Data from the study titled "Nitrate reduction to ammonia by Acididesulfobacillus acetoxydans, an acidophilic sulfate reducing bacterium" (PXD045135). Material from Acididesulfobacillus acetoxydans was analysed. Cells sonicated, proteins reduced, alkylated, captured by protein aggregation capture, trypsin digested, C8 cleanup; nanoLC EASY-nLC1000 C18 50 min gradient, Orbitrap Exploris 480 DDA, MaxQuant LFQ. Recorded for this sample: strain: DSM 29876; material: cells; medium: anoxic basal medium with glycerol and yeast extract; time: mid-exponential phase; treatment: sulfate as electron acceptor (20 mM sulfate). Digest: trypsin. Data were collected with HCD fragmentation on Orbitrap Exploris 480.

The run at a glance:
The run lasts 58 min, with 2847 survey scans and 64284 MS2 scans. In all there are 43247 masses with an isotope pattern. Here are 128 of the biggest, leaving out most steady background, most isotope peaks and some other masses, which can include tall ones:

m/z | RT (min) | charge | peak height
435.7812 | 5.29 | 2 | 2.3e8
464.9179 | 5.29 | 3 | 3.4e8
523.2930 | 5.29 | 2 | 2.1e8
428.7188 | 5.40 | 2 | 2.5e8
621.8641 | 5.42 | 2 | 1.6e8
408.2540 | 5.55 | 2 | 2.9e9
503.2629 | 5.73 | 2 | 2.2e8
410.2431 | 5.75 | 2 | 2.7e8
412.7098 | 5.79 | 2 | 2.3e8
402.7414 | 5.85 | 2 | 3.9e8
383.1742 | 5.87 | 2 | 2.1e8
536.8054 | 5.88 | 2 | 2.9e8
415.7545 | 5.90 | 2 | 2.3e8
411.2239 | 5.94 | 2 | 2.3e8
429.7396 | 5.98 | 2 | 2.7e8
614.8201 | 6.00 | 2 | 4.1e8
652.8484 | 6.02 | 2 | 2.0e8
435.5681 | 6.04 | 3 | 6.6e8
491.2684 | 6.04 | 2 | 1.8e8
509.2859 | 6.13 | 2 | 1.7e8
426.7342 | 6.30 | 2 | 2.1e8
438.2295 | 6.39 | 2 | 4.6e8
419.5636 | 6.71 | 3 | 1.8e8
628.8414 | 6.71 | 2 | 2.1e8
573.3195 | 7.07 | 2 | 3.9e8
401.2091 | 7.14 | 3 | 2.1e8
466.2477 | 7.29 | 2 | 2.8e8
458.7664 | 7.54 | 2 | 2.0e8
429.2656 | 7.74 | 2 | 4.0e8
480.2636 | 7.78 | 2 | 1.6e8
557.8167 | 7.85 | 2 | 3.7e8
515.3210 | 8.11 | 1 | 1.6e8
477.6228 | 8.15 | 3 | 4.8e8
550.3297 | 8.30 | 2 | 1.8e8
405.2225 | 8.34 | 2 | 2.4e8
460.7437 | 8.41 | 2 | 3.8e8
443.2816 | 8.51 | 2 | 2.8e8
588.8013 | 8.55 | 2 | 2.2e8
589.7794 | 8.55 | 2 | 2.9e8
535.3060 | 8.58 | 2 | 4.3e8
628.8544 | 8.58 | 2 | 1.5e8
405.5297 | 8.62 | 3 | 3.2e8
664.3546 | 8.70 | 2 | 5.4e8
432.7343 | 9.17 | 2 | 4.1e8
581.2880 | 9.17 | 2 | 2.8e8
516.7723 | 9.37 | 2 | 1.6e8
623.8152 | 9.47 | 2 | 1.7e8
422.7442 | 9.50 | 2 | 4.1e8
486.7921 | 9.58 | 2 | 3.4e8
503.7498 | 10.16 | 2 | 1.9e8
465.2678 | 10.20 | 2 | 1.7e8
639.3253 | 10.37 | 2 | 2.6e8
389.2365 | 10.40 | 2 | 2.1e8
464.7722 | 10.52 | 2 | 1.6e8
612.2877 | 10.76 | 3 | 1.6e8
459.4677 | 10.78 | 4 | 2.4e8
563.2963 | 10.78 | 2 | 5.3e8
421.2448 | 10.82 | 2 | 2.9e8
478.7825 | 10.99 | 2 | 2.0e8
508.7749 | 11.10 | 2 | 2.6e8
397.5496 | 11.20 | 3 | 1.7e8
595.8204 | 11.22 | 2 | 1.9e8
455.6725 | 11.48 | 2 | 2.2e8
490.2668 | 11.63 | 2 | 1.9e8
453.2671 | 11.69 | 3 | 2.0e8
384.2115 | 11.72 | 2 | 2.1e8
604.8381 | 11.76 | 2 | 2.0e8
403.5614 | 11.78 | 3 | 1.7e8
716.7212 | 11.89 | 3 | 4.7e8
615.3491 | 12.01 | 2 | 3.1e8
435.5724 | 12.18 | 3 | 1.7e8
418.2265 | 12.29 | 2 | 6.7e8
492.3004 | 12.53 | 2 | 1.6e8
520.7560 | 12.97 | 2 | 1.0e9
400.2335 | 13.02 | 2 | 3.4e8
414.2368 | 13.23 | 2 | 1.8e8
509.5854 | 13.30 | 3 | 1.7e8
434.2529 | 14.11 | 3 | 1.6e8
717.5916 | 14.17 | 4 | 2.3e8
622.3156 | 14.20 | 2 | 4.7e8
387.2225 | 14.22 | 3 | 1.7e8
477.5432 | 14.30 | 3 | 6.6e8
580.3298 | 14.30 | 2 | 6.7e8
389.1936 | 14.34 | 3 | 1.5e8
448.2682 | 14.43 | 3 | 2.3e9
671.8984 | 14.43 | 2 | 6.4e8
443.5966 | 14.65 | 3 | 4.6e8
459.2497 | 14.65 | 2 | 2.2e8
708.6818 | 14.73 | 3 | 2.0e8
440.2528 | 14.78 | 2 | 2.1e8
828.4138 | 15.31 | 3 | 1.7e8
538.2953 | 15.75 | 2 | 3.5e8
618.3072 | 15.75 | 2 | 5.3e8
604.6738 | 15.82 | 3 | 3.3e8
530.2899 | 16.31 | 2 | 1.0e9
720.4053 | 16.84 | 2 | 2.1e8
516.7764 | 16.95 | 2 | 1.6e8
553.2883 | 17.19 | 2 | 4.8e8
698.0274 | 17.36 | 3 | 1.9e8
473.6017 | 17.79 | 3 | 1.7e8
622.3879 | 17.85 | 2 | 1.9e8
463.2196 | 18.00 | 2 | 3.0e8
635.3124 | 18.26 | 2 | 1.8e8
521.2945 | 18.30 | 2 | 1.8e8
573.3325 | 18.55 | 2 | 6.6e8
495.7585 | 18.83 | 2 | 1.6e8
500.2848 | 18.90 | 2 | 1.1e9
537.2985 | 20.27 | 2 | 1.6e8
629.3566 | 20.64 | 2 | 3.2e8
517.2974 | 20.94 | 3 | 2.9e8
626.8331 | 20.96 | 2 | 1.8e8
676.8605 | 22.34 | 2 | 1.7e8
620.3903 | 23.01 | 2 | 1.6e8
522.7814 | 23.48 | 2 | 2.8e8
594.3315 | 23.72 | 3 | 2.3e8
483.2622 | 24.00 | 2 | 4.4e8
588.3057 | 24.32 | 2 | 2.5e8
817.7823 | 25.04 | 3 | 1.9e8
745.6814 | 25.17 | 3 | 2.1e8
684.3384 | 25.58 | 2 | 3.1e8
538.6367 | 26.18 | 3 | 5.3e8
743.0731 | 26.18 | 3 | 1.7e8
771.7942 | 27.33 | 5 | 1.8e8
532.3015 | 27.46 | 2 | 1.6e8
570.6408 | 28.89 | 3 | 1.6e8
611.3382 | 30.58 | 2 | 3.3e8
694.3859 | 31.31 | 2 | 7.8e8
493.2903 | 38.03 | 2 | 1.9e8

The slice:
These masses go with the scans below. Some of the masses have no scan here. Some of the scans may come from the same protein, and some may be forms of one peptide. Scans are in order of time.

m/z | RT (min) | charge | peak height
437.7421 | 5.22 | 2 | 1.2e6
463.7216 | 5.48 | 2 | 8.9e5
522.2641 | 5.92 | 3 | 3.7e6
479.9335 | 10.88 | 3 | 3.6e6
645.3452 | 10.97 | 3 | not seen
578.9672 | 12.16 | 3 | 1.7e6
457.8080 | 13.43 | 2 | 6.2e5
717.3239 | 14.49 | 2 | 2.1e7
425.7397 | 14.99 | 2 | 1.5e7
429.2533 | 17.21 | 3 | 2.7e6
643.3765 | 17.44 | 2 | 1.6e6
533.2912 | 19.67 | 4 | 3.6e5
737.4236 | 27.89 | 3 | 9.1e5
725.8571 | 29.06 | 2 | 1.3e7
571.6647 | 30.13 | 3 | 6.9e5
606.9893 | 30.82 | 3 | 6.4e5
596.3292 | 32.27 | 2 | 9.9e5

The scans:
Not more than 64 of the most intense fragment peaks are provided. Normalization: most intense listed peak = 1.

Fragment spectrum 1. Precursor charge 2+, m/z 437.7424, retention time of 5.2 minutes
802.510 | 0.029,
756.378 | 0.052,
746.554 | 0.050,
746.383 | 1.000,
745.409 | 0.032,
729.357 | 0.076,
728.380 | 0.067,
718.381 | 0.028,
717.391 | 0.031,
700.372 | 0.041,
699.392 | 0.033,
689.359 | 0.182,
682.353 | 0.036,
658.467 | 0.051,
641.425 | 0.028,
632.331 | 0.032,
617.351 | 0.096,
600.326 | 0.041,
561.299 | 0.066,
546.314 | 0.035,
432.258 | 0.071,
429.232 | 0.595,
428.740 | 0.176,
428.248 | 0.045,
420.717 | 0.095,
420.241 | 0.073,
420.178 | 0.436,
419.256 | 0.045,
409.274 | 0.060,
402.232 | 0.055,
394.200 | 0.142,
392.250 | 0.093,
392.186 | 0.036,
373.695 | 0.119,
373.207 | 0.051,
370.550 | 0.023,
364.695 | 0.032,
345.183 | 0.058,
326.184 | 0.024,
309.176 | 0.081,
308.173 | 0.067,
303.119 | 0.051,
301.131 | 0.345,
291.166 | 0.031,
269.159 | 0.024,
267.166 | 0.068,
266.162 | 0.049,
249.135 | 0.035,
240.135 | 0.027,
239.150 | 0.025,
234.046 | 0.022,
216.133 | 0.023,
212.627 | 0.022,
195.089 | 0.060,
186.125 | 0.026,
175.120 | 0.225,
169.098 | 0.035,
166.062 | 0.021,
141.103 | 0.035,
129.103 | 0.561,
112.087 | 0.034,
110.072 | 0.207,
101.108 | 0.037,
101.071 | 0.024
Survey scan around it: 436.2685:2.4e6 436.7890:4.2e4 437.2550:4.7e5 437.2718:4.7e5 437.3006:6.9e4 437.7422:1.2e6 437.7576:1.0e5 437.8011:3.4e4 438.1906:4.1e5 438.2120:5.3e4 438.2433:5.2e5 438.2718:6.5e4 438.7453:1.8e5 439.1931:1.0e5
First choice: KGGAEKER [99%]
From: CRISPR type III-associated RAMP protein Cmr6 (DEACI_0428, A0A8S0X0X0)
Assigned peaks: a(1) (101.108); immonium R-NH3 (112.087); b(2)-NH3 (169.098); y(1) (175.120); b(2) (186.125); y(6)++ (345.183); y(7)-H2O++ (364.695); y(7)++ (373.695); p-H2O++ (428.740); p-NH3++ (429.232); y(3) (432.258); y(4) (561.299); y(5) (632.331); b(7)-H2O (682.353); y(6) (689.359); b(7) (700.372); y(7)-H2O (728.380); y(7)-NH3 (729.357); y(7) (746.383)

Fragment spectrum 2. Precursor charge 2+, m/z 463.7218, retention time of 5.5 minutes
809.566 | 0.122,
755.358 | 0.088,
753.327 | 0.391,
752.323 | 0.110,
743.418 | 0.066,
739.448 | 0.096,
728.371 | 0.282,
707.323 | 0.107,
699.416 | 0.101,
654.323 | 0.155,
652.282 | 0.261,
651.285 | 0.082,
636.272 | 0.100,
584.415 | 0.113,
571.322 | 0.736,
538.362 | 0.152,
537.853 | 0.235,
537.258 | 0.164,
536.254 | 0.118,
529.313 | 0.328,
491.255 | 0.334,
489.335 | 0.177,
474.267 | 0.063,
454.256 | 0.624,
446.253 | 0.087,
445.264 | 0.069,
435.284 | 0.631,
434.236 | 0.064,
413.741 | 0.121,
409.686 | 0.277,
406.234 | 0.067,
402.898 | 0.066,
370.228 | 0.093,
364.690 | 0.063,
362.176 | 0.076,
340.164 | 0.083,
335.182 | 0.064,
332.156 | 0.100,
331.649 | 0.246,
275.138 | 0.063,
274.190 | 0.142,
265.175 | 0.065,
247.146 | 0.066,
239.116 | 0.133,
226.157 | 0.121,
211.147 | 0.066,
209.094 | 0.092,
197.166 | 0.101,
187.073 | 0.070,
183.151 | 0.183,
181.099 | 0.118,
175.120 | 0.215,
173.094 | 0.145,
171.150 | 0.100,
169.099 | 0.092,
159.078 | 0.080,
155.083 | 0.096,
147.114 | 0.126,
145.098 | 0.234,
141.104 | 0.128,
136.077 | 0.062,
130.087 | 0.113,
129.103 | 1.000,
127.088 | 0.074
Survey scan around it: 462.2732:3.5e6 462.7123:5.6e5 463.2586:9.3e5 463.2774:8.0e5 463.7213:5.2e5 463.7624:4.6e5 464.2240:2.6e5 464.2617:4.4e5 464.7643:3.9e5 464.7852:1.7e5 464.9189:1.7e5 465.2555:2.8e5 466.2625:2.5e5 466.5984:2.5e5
First choice: GNTYGATSR [90%]
From: Uncharacterized protein (DEACI_2042, A0A8S0XC96)
Assigned peaks: immonium Y (136.077); y(1) (175.120); y(4) (434.236); y(5) (491.255); y(6) (654.323); b(8) (752.323); y(7) (755.358)

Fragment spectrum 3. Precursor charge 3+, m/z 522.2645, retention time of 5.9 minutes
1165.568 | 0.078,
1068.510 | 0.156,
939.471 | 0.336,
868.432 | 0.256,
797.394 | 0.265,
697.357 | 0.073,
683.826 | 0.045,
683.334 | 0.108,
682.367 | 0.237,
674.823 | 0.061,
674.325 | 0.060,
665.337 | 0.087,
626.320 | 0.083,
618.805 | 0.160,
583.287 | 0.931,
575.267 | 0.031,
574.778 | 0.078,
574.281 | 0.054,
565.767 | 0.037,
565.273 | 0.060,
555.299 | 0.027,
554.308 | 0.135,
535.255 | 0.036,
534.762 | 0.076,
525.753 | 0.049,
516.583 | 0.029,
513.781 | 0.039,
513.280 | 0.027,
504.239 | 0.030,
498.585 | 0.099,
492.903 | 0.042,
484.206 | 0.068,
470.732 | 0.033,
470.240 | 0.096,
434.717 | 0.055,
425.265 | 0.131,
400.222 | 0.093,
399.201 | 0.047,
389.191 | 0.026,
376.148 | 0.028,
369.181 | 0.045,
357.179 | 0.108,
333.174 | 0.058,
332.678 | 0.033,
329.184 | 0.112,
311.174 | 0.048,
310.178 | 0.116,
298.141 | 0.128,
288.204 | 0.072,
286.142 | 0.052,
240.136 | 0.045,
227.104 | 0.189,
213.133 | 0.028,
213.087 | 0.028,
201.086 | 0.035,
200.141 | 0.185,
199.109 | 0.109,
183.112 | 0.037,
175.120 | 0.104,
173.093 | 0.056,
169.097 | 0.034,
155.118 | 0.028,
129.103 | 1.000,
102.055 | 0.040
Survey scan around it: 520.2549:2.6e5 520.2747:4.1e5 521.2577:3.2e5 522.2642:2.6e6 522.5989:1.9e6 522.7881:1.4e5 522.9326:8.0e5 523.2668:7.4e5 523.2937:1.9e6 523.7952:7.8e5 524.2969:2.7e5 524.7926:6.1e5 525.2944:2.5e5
First choice: AKEAPEAADQEHLR [99%]
From: Anti-sigma-28 factor, FlgM (DEACI_2047, A0A8S0X1K0)
Assigned peaks: immonium E (102.055); internal-AP (169.097); internal-EA-CO (173.093); y(1) (175.120); b(2)-NH3 (183.112); internal-PE-CO (199.109); b(2) (200.141); internal-EA (201.086); internal-PE (227.104); b(5)-H2O++ (240.136); y(2) (288.204); internal-EAP (298.141); b(3)-H2O (311.174); b(3) (329.184); y(5)-H2O++ (332.678); y(5)-NH3++ (333.174); internal-APEA (369.181); y(6)++ (399.201); b(4) (400.222); y(3) (425.265); y(7)++ (434.717); y(8)++ (470.240); internal-PEAAD (484.206); y(13)+++ (498.585); y(9)-H2O++ (525.753); y(9)++ (534.762); y(4) (554.308); y(10)-H2O++ (574.281); y(10)-NH3++ (574.778); y(10)++ (583.287); y(11)++ (618.805); b(6) (626.320); y(5)-NH3 (665.337); y(12)-H2O++ (674.325); y(12)-H2O++ iso1 (674.823); y(5) (682.367); b(7) (697.357); y(6) (797.394); y(7) (868.432); y(8) (939.471); y(9) (1068.510); y(10) (1165.568)

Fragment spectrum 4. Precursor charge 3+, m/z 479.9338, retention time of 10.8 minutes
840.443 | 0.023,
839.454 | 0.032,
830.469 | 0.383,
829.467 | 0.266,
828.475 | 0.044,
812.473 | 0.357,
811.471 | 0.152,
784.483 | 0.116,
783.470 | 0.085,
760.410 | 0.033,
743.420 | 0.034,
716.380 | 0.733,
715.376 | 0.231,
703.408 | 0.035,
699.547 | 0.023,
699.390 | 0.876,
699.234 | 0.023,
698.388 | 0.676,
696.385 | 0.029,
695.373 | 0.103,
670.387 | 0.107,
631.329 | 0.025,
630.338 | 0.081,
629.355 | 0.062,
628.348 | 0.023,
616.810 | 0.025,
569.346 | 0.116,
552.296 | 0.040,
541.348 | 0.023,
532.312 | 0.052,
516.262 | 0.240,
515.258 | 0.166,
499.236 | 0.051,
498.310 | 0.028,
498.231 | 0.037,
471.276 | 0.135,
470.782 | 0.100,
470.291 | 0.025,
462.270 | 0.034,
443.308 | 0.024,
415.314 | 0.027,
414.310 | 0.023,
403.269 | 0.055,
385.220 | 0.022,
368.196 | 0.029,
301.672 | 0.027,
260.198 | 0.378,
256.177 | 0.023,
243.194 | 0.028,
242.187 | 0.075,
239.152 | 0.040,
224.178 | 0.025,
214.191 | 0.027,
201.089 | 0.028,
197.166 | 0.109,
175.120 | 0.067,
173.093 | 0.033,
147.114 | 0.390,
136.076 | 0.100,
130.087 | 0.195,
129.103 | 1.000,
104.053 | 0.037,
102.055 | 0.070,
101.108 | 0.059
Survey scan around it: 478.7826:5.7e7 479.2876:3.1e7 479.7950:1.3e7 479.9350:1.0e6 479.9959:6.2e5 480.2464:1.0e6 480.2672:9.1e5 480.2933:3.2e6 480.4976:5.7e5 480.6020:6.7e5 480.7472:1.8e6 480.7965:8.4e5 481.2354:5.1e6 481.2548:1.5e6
First choice: MEKGALLYEGKAK [90%]
From: Phosphoribosylaminoimidazole-succinocarboxamide synthase (purC, A0A8S0W7N9)
Assigned peaks: immonium K (101.108); immonium E (102.055); immonium M (104.053); y(1)-H2O (129.103); y(1)-NH3 (130.087); immonium Y (136.076); y(1) (147.114); y(4) (403.269); b(5)-H2O (499.236); y(5) (532.312); b(6) (630.338); y(6) (695.373); b(7) (743.420)

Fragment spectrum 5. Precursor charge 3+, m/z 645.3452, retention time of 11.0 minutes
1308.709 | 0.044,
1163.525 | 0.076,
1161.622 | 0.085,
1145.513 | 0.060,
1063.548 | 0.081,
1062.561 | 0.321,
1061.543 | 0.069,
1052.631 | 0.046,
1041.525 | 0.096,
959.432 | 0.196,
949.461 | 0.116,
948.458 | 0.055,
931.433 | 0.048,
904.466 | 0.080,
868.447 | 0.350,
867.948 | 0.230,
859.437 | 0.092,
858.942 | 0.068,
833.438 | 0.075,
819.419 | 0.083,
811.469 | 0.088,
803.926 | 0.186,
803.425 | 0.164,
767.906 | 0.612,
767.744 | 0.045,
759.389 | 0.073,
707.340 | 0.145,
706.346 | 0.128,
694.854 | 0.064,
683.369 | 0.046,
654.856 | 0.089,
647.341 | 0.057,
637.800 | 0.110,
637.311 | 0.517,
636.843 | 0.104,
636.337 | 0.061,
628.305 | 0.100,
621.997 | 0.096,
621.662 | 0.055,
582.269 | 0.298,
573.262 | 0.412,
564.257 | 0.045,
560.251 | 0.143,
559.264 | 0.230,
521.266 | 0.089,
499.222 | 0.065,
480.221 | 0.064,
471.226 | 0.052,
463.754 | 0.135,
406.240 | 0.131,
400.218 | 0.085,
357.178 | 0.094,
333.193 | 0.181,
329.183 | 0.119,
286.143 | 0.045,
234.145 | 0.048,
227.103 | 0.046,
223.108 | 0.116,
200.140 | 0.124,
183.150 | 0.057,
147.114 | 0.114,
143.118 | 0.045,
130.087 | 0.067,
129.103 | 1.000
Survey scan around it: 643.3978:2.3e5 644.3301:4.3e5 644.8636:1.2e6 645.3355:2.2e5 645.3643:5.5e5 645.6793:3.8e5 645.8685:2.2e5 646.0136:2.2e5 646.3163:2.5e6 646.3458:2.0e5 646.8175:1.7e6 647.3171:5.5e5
Compared with scan 3, the neutral mass is about 369.24 Da heavier. Shared peaks include that scan's b(2), b(3) and b(4). Shifted by that mass, divided by the ion's charge: that scan's y(8) to 1308.709 (y(12) here), y(8)++ to 654.856 (y(12)++ here), y(10)++ to 767.906 (y(14)++ here), y(11)++ to 803.425 (y(15)++ here), y(13)+++ to 621.662 (y(17)+++ here).
First choice: AKEAPEAADQEHLRGLAK [90%]
From: Anti-sigma-28 factor, FlgM (DEACI_2047, A0A8S0X1K0)
Assigned peaks: y(1)-H2O (129.103); y(1)-NH3 (130.087); y(1) (147.114); b(2) (200.140); b(3) (329.183); b(4) (400.218); y(17)+++ (621.662); y(17)+++ iso1 (621.997); y(12)++ (654.856); y(14)-NH3++ (759.389); y(14)++ (767.906); y(15)++ (803.425); y(15)++ iso1 (803.926); b(16)++ (858.942); y(16)-NH3++ (859.437); y(16)++ (867.948); y(16)++ iso1 (868.447); y(12) (1308.709)
Another precursor seems to contribute: SYDDKRGHWK, 2+, precursor 646.32. Ions: y(2) (333.193); y(6) (811.469); b(8) (959.432); y(8) (1041.525); b(9) (1145.513)

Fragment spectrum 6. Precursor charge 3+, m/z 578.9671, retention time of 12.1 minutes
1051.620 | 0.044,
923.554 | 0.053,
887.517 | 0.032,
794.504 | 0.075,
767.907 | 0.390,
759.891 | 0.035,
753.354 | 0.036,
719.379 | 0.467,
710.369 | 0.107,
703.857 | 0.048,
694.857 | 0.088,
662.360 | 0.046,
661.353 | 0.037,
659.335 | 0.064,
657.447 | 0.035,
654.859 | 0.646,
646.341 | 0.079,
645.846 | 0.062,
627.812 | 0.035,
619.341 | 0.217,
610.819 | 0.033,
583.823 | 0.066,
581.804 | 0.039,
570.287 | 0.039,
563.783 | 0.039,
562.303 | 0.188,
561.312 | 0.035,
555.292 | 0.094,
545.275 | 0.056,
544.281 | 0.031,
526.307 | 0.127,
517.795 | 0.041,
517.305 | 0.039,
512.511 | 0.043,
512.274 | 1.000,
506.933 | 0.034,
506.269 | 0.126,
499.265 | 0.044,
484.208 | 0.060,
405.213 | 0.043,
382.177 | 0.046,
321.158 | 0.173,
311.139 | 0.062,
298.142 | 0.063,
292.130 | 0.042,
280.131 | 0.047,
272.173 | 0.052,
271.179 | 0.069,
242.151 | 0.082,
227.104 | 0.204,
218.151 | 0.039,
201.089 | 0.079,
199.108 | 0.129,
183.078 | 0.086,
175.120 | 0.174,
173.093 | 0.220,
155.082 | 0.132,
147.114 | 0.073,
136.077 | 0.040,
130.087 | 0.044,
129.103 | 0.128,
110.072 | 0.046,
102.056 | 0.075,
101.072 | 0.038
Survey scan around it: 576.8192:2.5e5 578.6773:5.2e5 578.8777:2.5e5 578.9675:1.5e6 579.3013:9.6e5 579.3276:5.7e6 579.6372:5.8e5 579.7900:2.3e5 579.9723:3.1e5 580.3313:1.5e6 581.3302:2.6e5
Relative to scan 5, the neutral mass is about 199.13 Da lighter. Recurring here: that scan's y(1), y(12)++ and y(14)++. Moved by the same mass: that scan's b(4) to 201.089 (b(2) here).
First choice: EAPEAADQEHLRGLAK [99%]
From: Anti-sigma-28 factor, FlgM (DEACI_2047, A0A8S0X1K0)
Assigned peaks: immonium Q (101.072); a(1) (102.056); immonium H (110.072); y(1)-H2O (129.103); y(1)-NH3 (130.087); y(1) (147.114); a(2) (173.093); b(2)-H2O (183.078); internal-PE-CO (199.108); b(2) (201.089); y(2) (218.151); internal-PE (227.104); internal-GLA (242.151); b(3)-H2O (280.131); b(3) (298.142); internal-PEAAD (484.208); y(14)+++ (512.274); y(9)-H2O++ (517.305); y(9)-NH3++ (517.795); y(9)++ (526.307); y(10)++ (583.823); y(11)++ (619.341); y(12)-NH3++ (646.341); y(12)++ (654.859); y(6) (657.447); y(13)-H2O++ (710.369); y(13)++ (719.379); y(14)++ (767.907); y(7) (794.504); y(8) (923.554)

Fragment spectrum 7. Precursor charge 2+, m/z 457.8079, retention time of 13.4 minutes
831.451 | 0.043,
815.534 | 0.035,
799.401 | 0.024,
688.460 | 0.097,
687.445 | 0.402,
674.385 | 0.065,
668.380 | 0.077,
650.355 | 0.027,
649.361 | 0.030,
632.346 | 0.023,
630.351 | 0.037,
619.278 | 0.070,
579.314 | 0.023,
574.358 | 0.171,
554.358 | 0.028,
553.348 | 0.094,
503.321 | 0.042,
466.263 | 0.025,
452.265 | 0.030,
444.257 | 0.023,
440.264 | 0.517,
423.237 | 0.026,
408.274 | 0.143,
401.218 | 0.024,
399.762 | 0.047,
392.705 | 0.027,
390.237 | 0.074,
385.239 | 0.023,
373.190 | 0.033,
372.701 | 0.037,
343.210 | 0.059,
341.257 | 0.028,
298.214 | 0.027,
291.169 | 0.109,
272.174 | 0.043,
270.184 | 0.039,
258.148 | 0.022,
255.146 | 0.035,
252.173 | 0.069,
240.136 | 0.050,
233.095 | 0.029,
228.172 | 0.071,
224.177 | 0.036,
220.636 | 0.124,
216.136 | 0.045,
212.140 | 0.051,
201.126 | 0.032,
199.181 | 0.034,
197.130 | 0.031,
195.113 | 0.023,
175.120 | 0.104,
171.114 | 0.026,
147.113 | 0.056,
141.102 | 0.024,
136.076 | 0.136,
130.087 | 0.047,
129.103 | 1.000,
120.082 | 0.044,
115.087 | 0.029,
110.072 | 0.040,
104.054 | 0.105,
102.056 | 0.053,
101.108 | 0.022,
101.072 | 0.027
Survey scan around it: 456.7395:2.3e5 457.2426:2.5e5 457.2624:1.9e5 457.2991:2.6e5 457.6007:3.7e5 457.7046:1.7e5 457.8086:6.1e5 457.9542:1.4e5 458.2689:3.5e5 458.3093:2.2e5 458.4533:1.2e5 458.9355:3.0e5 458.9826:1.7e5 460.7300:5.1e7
First choice: VKLAIVSGK [99%]
From: HAD-like domain protein (DEACI_0412, A0A8S0XAK5)
Assigned peaks: immonium K (101.108); y(1)-H2O (129.103); y(1)-NH3 (130.087); y(1) (147.113); b(2) (228.172); y(3) (291.169); internal-LAI (298.214); b(3) (341.257); y(4) (390.237); y(8)-NH3++ (399.762); y(8)++ (408.274); y(5) (503.321); y(6) (574.358); y(7) (687.445); y(8) (815.534)

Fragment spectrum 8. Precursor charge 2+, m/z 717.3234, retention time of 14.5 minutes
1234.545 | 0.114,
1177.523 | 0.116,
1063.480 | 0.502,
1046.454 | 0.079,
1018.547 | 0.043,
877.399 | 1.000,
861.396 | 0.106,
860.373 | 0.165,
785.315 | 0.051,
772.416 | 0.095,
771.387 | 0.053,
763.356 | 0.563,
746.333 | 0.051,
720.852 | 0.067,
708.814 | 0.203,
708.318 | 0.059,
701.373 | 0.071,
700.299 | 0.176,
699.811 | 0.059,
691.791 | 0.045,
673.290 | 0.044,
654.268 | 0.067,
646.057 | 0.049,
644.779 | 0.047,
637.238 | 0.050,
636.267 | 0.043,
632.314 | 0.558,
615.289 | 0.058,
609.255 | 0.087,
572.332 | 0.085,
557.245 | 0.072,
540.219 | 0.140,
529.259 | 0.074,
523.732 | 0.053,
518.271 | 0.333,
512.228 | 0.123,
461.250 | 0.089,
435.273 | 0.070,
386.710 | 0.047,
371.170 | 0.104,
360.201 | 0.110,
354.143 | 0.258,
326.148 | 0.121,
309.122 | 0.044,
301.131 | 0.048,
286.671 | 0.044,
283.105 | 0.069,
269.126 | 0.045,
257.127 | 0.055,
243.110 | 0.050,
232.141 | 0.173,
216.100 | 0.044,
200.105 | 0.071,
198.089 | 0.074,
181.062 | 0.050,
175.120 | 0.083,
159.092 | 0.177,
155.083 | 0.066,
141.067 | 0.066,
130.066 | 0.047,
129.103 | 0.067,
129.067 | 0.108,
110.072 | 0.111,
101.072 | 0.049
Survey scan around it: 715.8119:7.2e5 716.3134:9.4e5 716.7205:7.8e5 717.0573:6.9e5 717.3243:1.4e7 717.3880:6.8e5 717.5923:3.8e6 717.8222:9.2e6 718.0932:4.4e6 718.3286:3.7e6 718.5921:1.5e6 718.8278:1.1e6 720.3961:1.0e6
First choice: AGAGNWNMNGTQGR [99%]
From: CRISPR type III-associated RAMP protein Cmr6 (DEACI_0428, A0A8S0X0X0)
Assigned peaks: a(2) (101.072); b(2) (129.067); immonium W (159.092); y(1) (175.120); b(3) (200.105); y(2) (232.141); internal-AGN (243.110); b(4) (257.127); internal-NW (301.131); b(5)-NH3 (354.143); y(3) (360.201); b(5) (371.170); y(4) (461.250); y(5) (518.271); y(9)-NH3++ (523.732); b(6)-NH3 (540.219); b(6) (557.245); y(6)-NH3 (615.289); y(6) (632.314); y(12)-NH3++ (644.779); b(7)-NH3 (654.268); y(13)-NH3++ (673.290); p-H2O++ (708.318); p-NH3++ (708.814); y(7)-NH3 (746.333); y(7) (763.356); b(8)-NH3 (785.315); y(8)-NH3 (860.373); y(8) (877.399); y(9)-NH3 (1046.454); y(9) (1063.480); y(10) (1177.523); y(11) (1234.545)
Another precursor seems to contribute: AGSAPKDQAQDQETHGGATSSAAEHFLR, 4+, precursor 717.59. Ions: b(3) (216.100); y(3) (435.273); y(4) (572.332); y(5) (701.373); y(6) (772.416)

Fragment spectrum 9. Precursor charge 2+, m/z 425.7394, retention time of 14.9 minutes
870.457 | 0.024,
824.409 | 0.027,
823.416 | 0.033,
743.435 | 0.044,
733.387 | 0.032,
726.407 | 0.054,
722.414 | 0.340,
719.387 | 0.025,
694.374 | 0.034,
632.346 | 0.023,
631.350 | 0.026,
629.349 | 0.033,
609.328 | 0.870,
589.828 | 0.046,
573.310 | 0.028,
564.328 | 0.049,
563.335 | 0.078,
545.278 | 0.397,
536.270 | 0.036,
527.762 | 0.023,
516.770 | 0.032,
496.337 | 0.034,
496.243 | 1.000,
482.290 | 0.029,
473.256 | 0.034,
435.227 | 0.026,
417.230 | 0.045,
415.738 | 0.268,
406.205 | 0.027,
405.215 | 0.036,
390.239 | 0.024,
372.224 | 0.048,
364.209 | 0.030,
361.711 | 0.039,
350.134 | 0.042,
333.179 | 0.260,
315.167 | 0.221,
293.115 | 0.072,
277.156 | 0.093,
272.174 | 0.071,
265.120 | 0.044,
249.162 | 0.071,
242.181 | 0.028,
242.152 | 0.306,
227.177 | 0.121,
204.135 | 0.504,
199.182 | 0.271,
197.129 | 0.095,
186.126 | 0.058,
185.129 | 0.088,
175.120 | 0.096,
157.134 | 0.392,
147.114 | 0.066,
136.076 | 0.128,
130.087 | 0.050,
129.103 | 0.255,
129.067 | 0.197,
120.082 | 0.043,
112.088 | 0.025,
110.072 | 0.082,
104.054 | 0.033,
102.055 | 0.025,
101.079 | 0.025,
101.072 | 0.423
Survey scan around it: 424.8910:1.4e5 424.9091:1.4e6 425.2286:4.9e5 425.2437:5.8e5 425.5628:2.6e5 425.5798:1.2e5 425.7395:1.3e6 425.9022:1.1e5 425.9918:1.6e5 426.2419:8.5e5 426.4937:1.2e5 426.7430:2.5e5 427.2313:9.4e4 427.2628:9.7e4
First choice: GALLYEGK [99%]
From: Phosphoribosylaminoimidazole-succinocarboxamide synthase (purC, A0A8S0W7N9)
Assigned peaks: a(2) (101.072); immonium E (102.055); b(2) (129.067); y(1)-H2O (129.103); y(1)-NH3 (130.087); immonium Y (136.076); y(1) (147.114); internal-AL-CO (157.134); internal-AL (185.129); y(2)-H2O (186.126); internal-LL-CO (199.182); y(2) (204.135); internal-LL (227.177); b(3) (242.152); internal-LY-CO (249.162); internal-YE-CO (265.120); internal-LY (277.156); internal-YE (293.115); y(3)-H2O (315.167); y(3) (333.179); internal-YEG (350.134); y(6)++ (361.711); internal-LLY (390.239); p-NH3++ (417.230); y(4) (496.243); y(5) (609.328); y(6) (722.414)

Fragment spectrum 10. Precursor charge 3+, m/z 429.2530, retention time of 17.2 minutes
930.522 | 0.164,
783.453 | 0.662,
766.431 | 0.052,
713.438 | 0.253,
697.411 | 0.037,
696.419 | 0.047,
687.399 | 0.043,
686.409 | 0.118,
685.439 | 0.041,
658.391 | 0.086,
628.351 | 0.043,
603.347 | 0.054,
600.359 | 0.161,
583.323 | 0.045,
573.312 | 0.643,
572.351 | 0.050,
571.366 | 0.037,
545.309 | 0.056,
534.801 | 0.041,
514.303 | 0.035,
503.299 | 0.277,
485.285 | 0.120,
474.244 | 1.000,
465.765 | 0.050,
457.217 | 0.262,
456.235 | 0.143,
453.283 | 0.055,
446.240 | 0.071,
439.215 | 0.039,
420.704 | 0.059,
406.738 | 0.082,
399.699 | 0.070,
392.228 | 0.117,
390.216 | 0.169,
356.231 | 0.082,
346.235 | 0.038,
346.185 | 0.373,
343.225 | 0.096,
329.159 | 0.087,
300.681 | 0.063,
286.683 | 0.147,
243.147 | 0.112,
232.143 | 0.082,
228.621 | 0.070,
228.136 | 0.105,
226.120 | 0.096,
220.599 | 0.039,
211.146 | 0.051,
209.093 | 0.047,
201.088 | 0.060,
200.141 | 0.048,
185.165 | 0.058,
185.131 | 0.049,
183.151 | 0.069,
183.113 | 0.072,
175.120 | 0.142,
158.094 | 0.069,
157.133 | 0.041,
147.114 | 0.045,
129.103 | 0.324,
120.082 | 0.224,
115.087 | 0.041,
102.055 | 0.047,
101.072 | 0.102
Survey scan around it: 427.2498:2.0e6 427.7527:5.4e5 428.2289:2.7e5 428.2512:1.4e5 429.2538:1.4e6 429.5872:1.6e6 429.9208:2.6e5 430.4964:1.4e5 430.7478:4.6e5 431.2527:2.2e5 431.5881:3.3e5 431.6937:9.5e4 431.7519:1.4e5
First choice: LNKFPLVQNGR [99%]
From: CRISPR type III-associated RAMP protein Cmr6 (DEACI_0428, A0A8S0X0X0)
Assigned peaks: immonium Q (101.072); immonium F (120.082); y(1)-NH3 (158.094); y(1) (175.120); internal-PL-CO (183.151); a(2) (200.141); internal-PL (211.146); b(2) (228.136); y(2) (232.143); b(4)-H2O++ (243.147); b(5)++ (300.681); y(3)-NH3 (329.159); y(3) (346.185); b(3) (356.231); internal-NKF (390.216); y(7)++ (392.228); y(4)-H2O (456.235); y(4)-NH3 (457.217); y(8)++ (465.765); y(4) (474.244); b(4)-H2O (485.285); b(4) (503.299); y(5) (573.312); b(5)-NH3 (583.323); b(5) (600.359); a(6) (685.439); b(6)-NH3 (696.419); b(6) (713.438); y(7)-NH3 (766.431); y(7) (783.453); y(8) (930.522)

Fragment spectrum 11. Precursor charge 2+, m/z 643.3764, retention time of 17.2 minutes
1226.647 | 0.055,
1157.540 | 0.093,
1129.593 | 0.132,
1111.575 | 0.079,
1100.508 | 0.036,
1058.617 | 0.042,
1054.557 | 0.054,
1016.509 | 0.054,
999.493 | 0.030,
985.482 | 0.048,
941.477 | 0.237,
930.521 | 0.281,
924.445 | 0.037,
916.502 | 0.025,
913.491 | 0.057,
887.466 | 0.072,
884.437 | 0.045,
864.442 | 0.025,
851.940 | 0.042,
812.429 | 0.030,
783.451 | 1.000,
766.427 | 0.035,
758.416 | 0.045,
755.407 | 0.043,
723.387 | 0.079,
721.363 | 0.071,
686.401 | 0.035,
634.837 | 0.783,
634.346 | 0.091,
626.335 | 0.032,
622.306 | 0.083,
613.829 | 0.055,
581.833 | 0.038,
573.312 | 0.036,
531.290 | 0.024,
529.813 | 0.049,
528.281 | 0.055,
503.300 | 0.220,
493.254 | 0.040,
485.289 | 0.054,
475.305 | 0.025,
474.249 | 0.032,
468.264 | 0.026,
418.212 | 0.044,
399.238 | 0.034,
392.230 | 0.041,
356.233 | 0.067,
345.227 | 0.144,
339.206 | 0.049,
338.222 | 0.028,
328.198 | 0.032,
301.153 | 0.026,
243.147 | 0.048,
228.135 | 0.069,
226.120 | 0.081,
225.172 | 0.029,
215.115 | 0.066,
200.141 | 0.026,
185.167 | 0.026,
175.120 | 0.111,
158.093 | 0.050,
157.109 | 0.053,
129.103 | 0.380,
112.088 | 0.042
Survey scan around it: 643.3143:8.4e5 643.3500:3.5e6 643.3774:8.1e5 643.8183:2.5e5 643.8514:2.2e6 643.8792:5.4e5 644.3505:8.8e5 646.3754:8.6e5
Same neutral mass as scan 10, at another charge and at about the same time. The peaks in common include that scan's b(3), b(4), y(1), y(4), y(5), y(7), y(7)++ and y(8).
First choice: LNKFPLVQNGR [99%]
From: CRISPR type III-associated RAMP protein Cmr6 (DEACI_0428, A0A8S0X0X0)
Assigned peaks: immonium R-NH3 (112.088); y(1)-H2O (157.109); y(1)-NH3 (158.093); y(1) (175.120); a(2) (200.141); y(2)-NH3 (215.115); b(2) (228.135); b(3)-H2O (338.222); b(3)-NH3 (339.206); b(3) (356.233); y(7)++ (392.230); y(4) (474.249); a(4) (475.305); b(4)-H2O (485.289); b(4) (503.300); y(9)++ (529.813); y(5) (573.312); y(6) (686.401); y(7)-NH3 (766.427); y(7) (783.451); y(8)-NH3 (913.491); y(8) (930.521); y(9) (1058.617)
Another precursor seems to contribute: RLEENIGELGR, 2+, precursor 643.35. Ions: y(3) (345.227); b(3) (399.238); b(4) (528.281); y(5) (531.290); b(6) (755.407); y(7) (758.416); b(7) (812.429); y(8) (887.466); b(8) (941.477); y(9) (1016.509); b(9) (1054.557); b(10) (1111.575); y(10) (1129.593)

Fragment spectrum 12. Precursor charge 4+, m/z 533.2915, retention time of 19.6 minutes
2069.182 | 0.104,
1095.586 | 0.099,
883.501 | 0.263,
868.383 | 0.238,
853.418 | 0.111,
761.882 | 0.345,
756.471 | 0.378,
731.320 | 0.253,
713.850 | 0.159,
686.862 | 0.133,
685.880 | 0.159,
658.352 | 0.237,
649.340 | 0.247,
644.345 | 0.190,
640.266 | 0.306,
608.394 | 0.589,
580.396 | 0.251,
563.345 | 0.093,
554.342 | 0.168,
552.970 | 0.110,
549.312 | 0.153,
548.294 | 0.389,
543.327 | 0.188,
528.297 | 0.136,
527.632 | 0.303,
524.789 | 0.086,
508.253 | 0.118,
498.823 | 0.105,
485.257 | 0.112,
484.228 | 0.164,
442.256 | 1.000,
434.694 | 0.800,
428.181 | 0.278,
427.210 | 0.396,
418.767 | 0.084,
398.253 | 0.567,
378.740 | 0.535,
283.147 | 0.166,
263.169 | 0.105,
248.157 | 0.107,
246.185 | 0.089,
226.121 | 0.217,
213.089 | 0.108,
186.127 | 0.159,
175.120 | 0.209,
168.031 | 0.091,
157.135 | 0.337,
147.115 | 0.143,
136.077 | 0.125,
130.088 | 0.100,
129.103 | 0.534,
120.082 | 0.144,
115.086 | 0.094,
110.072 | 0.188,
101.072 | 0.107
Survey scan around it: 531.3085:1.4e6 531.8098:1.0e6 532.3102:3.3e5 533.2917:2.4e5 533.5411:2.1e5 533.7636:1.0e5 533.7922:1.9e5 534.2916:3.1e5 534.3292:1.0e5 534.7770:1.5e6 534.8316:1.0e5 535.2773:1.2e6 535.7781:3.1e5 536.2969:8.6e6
First choice: QRLPLPQSDPDPKDSRPAL [90%]
From: histidine kinase (DEACI_1294, A0A8S0WX05)
Assigned peaks: a(1) (101.072); b(4)++ (248.157); b(3) (398.253); internal-PQSD (428.181); y(8)++ (442.256); y(14)+++ (508.253); y(5) (543.327); y(10)++ (548.294); a(5) (580.396); b(5) (608.394); y(6) (658.352); y(14)++ (761.882); y(8) (883.501); y(10) (1095.586)

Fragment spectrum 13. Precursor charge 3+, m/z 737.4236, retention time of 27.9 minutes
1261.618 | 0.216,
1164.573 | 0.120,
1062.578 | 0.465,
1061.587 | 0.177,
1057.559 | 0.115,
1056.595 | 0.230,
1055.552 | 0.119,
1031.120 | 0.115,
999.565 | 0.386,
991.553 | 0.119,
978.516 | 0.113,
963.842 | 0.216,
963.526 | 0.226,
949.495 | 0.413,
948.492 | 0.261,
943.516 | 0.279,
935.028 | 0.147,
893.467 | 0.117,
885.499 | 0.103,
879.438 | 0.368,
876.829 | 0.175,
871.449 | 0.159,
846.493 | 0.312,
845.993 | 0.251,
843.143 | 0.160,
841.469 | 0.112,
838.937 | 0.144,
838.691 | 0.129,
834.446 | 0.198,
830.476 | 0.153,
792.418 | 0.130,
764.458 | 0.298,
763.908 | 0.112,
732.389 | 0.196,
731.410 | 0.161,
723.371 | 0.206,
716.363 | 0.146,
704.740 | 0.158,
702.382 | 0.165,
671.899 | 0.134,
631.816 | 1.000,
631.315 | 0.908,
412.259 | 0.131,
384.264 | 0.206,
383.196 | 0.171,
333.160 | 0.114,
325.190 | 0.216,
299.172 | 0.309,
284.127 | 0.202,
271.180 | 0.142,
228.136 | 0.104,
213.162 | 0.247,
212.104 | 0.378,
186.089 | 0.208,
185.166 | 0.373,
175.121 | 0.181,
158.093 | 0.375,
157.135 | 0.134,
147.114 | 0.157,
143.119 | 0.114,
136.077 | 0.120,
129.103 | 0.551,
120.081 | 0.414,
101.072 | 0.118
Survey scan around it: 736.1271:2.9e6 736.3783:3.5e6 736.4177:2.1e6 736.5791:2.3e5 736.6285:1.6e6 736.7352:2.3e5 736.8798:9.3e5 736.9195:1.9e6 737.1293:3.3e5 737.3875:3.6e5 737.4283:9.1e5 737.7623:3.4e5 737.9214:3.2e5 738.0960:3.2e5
First choice: VLEVARTGLEQALKEQGIGAK [90%]
From: CRISPR type III-associated RAMP protein Cmr6 (DEACI_0428, A0A8S0X0X0)
Assigned peaks: immonium Q (101.072); y(1)-H2O (129.103); y(1) (147.114); a(2) (185.166); b(2) (213.162); y(7) (702.382); p-H2O+++ (731.410); y(8) (830.476); y(16)-NH3++ (841.469); y(17)++ (885.499); y(18)++ (935.028); y(19)++ (999.565)

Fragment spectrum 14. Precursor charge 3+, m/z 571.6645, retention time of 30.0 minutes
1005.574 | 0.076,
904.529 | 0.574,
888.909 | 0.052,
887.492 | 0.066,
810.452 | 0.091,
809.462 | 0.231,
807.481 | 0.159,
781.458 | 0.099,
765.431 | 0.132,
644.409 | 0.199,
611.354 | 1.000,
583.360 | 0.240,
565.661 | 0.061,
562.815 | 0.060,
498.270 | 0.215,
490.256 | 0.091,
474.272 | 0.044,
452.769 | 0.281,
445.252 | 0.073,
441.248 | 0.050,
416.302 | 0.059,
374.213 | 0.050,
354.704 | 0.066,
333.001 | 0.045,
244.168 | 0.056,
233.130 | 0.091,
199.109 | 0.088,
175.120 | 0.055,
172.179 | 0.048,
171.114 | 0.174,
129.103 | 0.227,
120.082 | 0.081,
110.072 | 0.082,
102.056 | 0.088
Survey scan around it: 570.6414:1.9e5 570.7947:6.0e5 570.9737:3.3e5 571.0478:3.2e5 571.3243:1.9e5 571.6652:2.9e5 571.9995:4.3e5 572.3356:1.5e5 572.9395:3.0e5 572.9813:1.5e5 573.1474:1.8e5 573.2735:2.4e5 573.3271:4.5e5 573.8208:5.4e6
First choice: (+42.01)-RIEGIPTPYLDRLK [99%]
From: Anti-sigma-28 factor, FlgM (DEACI_2047, A0A8S0X1K0)
Assigned peaks: immonium E (102.056); y(1)-H2O (129.103); internal-GI (171.114); internal-PT (199.109); b(6)++ (354.704); y(3) (416.302); b(3) (441.248); b(8)-NH3++ (445.252); y(7)++ (452.769); b(4) (498.270); p-H2O+++ (565.661); a(5) (583.360); b(5) (611.354); y(5) (644.409); a(7) (781.458); y(6) (807.481); b(7) (809.462); y(7)-NH3 (887.492); y(7) (904.529); y(8) (1005.574)

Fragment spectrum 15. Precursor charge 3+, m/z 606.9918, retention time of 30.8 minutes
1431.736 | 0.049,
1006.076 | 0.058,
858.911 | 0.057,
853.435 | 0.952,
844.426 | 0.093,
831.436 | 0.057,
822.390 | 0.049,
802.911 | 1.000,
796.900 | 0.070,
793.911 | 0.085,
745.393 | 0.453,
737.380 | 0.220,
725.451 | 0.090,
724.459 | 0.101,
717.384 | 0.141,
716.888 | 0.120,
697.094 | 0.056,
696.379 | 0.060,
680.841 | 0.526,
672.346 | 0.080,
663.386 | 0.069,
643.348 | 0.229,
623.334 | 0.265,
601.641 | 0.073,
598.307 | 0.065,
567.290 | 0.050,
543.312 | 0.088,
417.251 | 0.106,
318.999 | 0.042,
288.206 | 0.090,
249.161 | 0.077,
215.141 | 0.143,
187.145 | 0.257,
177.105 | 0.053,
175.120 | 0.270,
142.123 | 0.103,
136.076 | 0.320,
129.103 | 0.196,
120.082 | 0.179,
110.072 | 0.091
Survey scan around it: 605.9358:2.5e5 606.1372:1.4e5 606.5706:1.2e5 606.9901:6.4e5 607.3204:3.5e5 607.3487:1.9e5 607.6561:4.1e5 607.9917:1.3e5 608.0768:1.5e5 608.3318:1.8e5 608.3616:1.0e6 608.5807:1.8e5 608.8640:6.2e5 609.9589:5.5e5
First choice: ITDGFAEILGRENLDR [90%]
From: Asp23 family (DEACI_0845, A0A8S0XCQ5)
Assigned peaks: immonium F (120.082); y(1) (175.120); a(2) (187.145); b(2) (215.141); y(9)++ (543.312); y(11)++ (643.348); y(12)++ (716.888); y(12)++ iso1 (717.384); y(13)++ (745.393); y(14)-H2O++ (793.911); y(14)++ (802.911); y(15)-H2O++ (844.426); y(15)++ (853.435)

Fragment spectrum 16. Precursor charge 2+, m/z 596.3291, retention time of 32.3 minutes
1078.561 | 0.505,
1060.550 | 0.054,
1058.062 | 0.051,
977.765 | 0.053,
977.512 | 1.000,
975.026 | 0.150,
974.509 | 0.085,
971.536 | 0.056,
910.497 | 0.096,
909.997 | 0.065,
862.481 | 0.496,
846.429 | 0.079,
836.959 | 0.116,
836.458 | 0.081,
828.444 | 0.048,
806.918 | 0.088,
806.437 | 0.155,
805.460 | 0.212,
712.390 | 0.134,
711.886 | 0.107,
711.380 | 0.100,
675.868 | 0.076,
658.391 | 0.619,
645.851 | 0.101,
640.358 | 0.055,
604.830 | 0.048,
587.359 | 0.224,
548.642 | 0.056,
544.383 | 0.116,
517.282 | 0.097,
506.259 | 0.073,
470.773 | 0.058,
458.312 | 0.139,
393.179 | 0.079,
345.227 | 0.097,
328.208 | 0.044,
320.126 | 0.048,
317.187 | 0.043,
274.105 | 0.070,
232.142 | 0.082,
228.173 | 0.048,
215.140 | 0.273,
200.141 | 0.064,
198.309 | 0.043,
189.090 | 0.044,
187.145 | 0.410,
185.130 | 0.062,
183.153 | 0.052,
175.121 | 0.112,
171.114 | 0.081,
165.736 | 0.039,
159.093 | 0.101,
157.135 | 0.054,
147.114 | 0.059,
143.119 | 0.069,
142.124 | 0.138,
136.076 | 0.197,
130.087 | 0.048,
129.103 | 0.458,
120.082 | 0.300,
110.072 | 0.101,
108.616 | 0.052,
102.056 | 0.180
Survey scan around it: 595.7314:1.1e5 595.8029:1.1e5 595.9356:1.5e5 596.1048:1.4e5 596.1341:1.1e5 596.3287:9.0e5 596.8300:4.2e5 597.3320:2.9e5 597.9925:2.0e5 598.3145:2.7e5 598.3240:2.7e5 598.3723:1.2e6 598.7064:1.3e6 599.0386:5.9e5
First choice: ITDGFAEILGR [99%]
From: Asp23 family (DEACI_0845, A0A8S0XCQ5)
Assigned peaks: immonium E (102.056); immonium F (120.082); internal-LG-CO (143.119); internal-LG (171.114); y(1) (175.121); a(2) (187.145); b(2) (215.140); y(2) (232.142); internal-TDG (274.105); internal-DGF (320.126); y(3) (345.227); y(4) (458.312); y(5) (587.359); y(6) (658.391); y(7) (805.460); y(8) (862.481); y(9) (977.512); y(10)-H2O (1060.550); y(10) (1078.561)

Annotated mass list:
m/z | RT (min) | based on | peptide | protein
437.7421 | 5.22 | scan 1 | KGGAEKER | CRISPR type III-associated RAMP protein Cmr6 (A0A8S0X0X0)
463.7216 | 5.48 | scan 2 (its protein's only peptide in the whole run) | GNTYGATSR | Uncharacterized protein (A0A8S0XC96) (rests on one peptide)
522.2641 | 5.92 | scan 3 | AKEAPEAADQEHLR | Anti-sigma-28 factor, FlgM (A0A8S0X1K0)
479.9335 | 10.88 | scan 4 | MEKGALLYEGKAK | purC
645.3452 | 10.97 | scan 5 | AKEAPEAADQEHLRGLAK | Anti-sigma-28 factor, FlgM (A0A8S0X1K0)
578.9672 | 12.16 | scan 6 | EAPEAADQEHLRGLAK | Anti-sigma-28 factor, FlgM (A0A8S0X1K0)
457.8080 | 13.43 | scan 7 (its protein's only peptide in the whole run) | VKLAIVSGK | HAD-like domain protein (A0A8S0XAK5) (rests on one peptide)
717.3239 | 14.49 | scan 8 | AGAGNWNMNGTQGR | CRISPR type III-associated RAMP protein Cmr6 (A0A8S0X0X0)
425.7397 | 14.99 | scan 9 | GALLYEGK | purC
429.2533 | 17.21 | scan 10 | LNKFPLVQNGR | CRISPR type III-associated RAMP protein Cmr6 (A0A8S0X0X0)
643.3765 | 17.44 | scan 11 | LNKFPLVQNGR | CRISPR type III-associated RAMP protein Cmr6 (A0A8S0X0X0)
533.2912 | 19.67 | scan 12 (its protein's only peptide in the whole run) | QRLPLPQSDPDPKDSRPAL | histidine kinase (A0A8S0WX05) (rests on one peptide)
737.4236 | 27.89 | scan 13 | VLEVARTGLEQALKEQGIGAK | CRISPR type III-associated RAMP protein Cmr6 (A0A8S0X0X0)
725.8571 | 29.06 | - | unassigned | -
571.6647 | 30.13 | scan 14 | (+42.01)-RIEGIPTPYLDRLK | Anti-sigma-28 factor, FlgM (A0A8S0X1K0)
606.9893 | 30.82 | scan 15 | ITDGFAEILGRENLDR | Asp23 family (A0A8S0XCQ5)
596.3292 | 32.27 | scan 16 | ITDGFAEILGR | Asp23 family (A0A8S0XCQ5)

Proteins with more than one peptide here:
- Scans 1, 8, 10, 11 and 13: 4 peptides of CRISPR type III-associated RAMP protein Cmr6 (DEACI_0428, A0A8S0X0X0). These scans cover residues 110-123, 162-180 and 416-436 of its 445 residues.
- Scans 3, 5, 6 and 14: 4 peptides of Anti-sigma-28 factor, FlgM (DEACI_2047, A0A8S0X1K0). These scans cover residues 2-15 and 50-67 of its 88 residues.
- Scans 4 and 9: 2 peptides of Phosphoribosylaminoimidazole-succinocarboxamide synthase (purC, A0A8S0W7N9). These scans cover residues 1-13 of its 238 residues.
- Scans 15 and 16: 2 peptides of Asp23 family (DEACI_0845, A0A8S0XCQ5). These scans cover residues 41-56 of its 118 residues.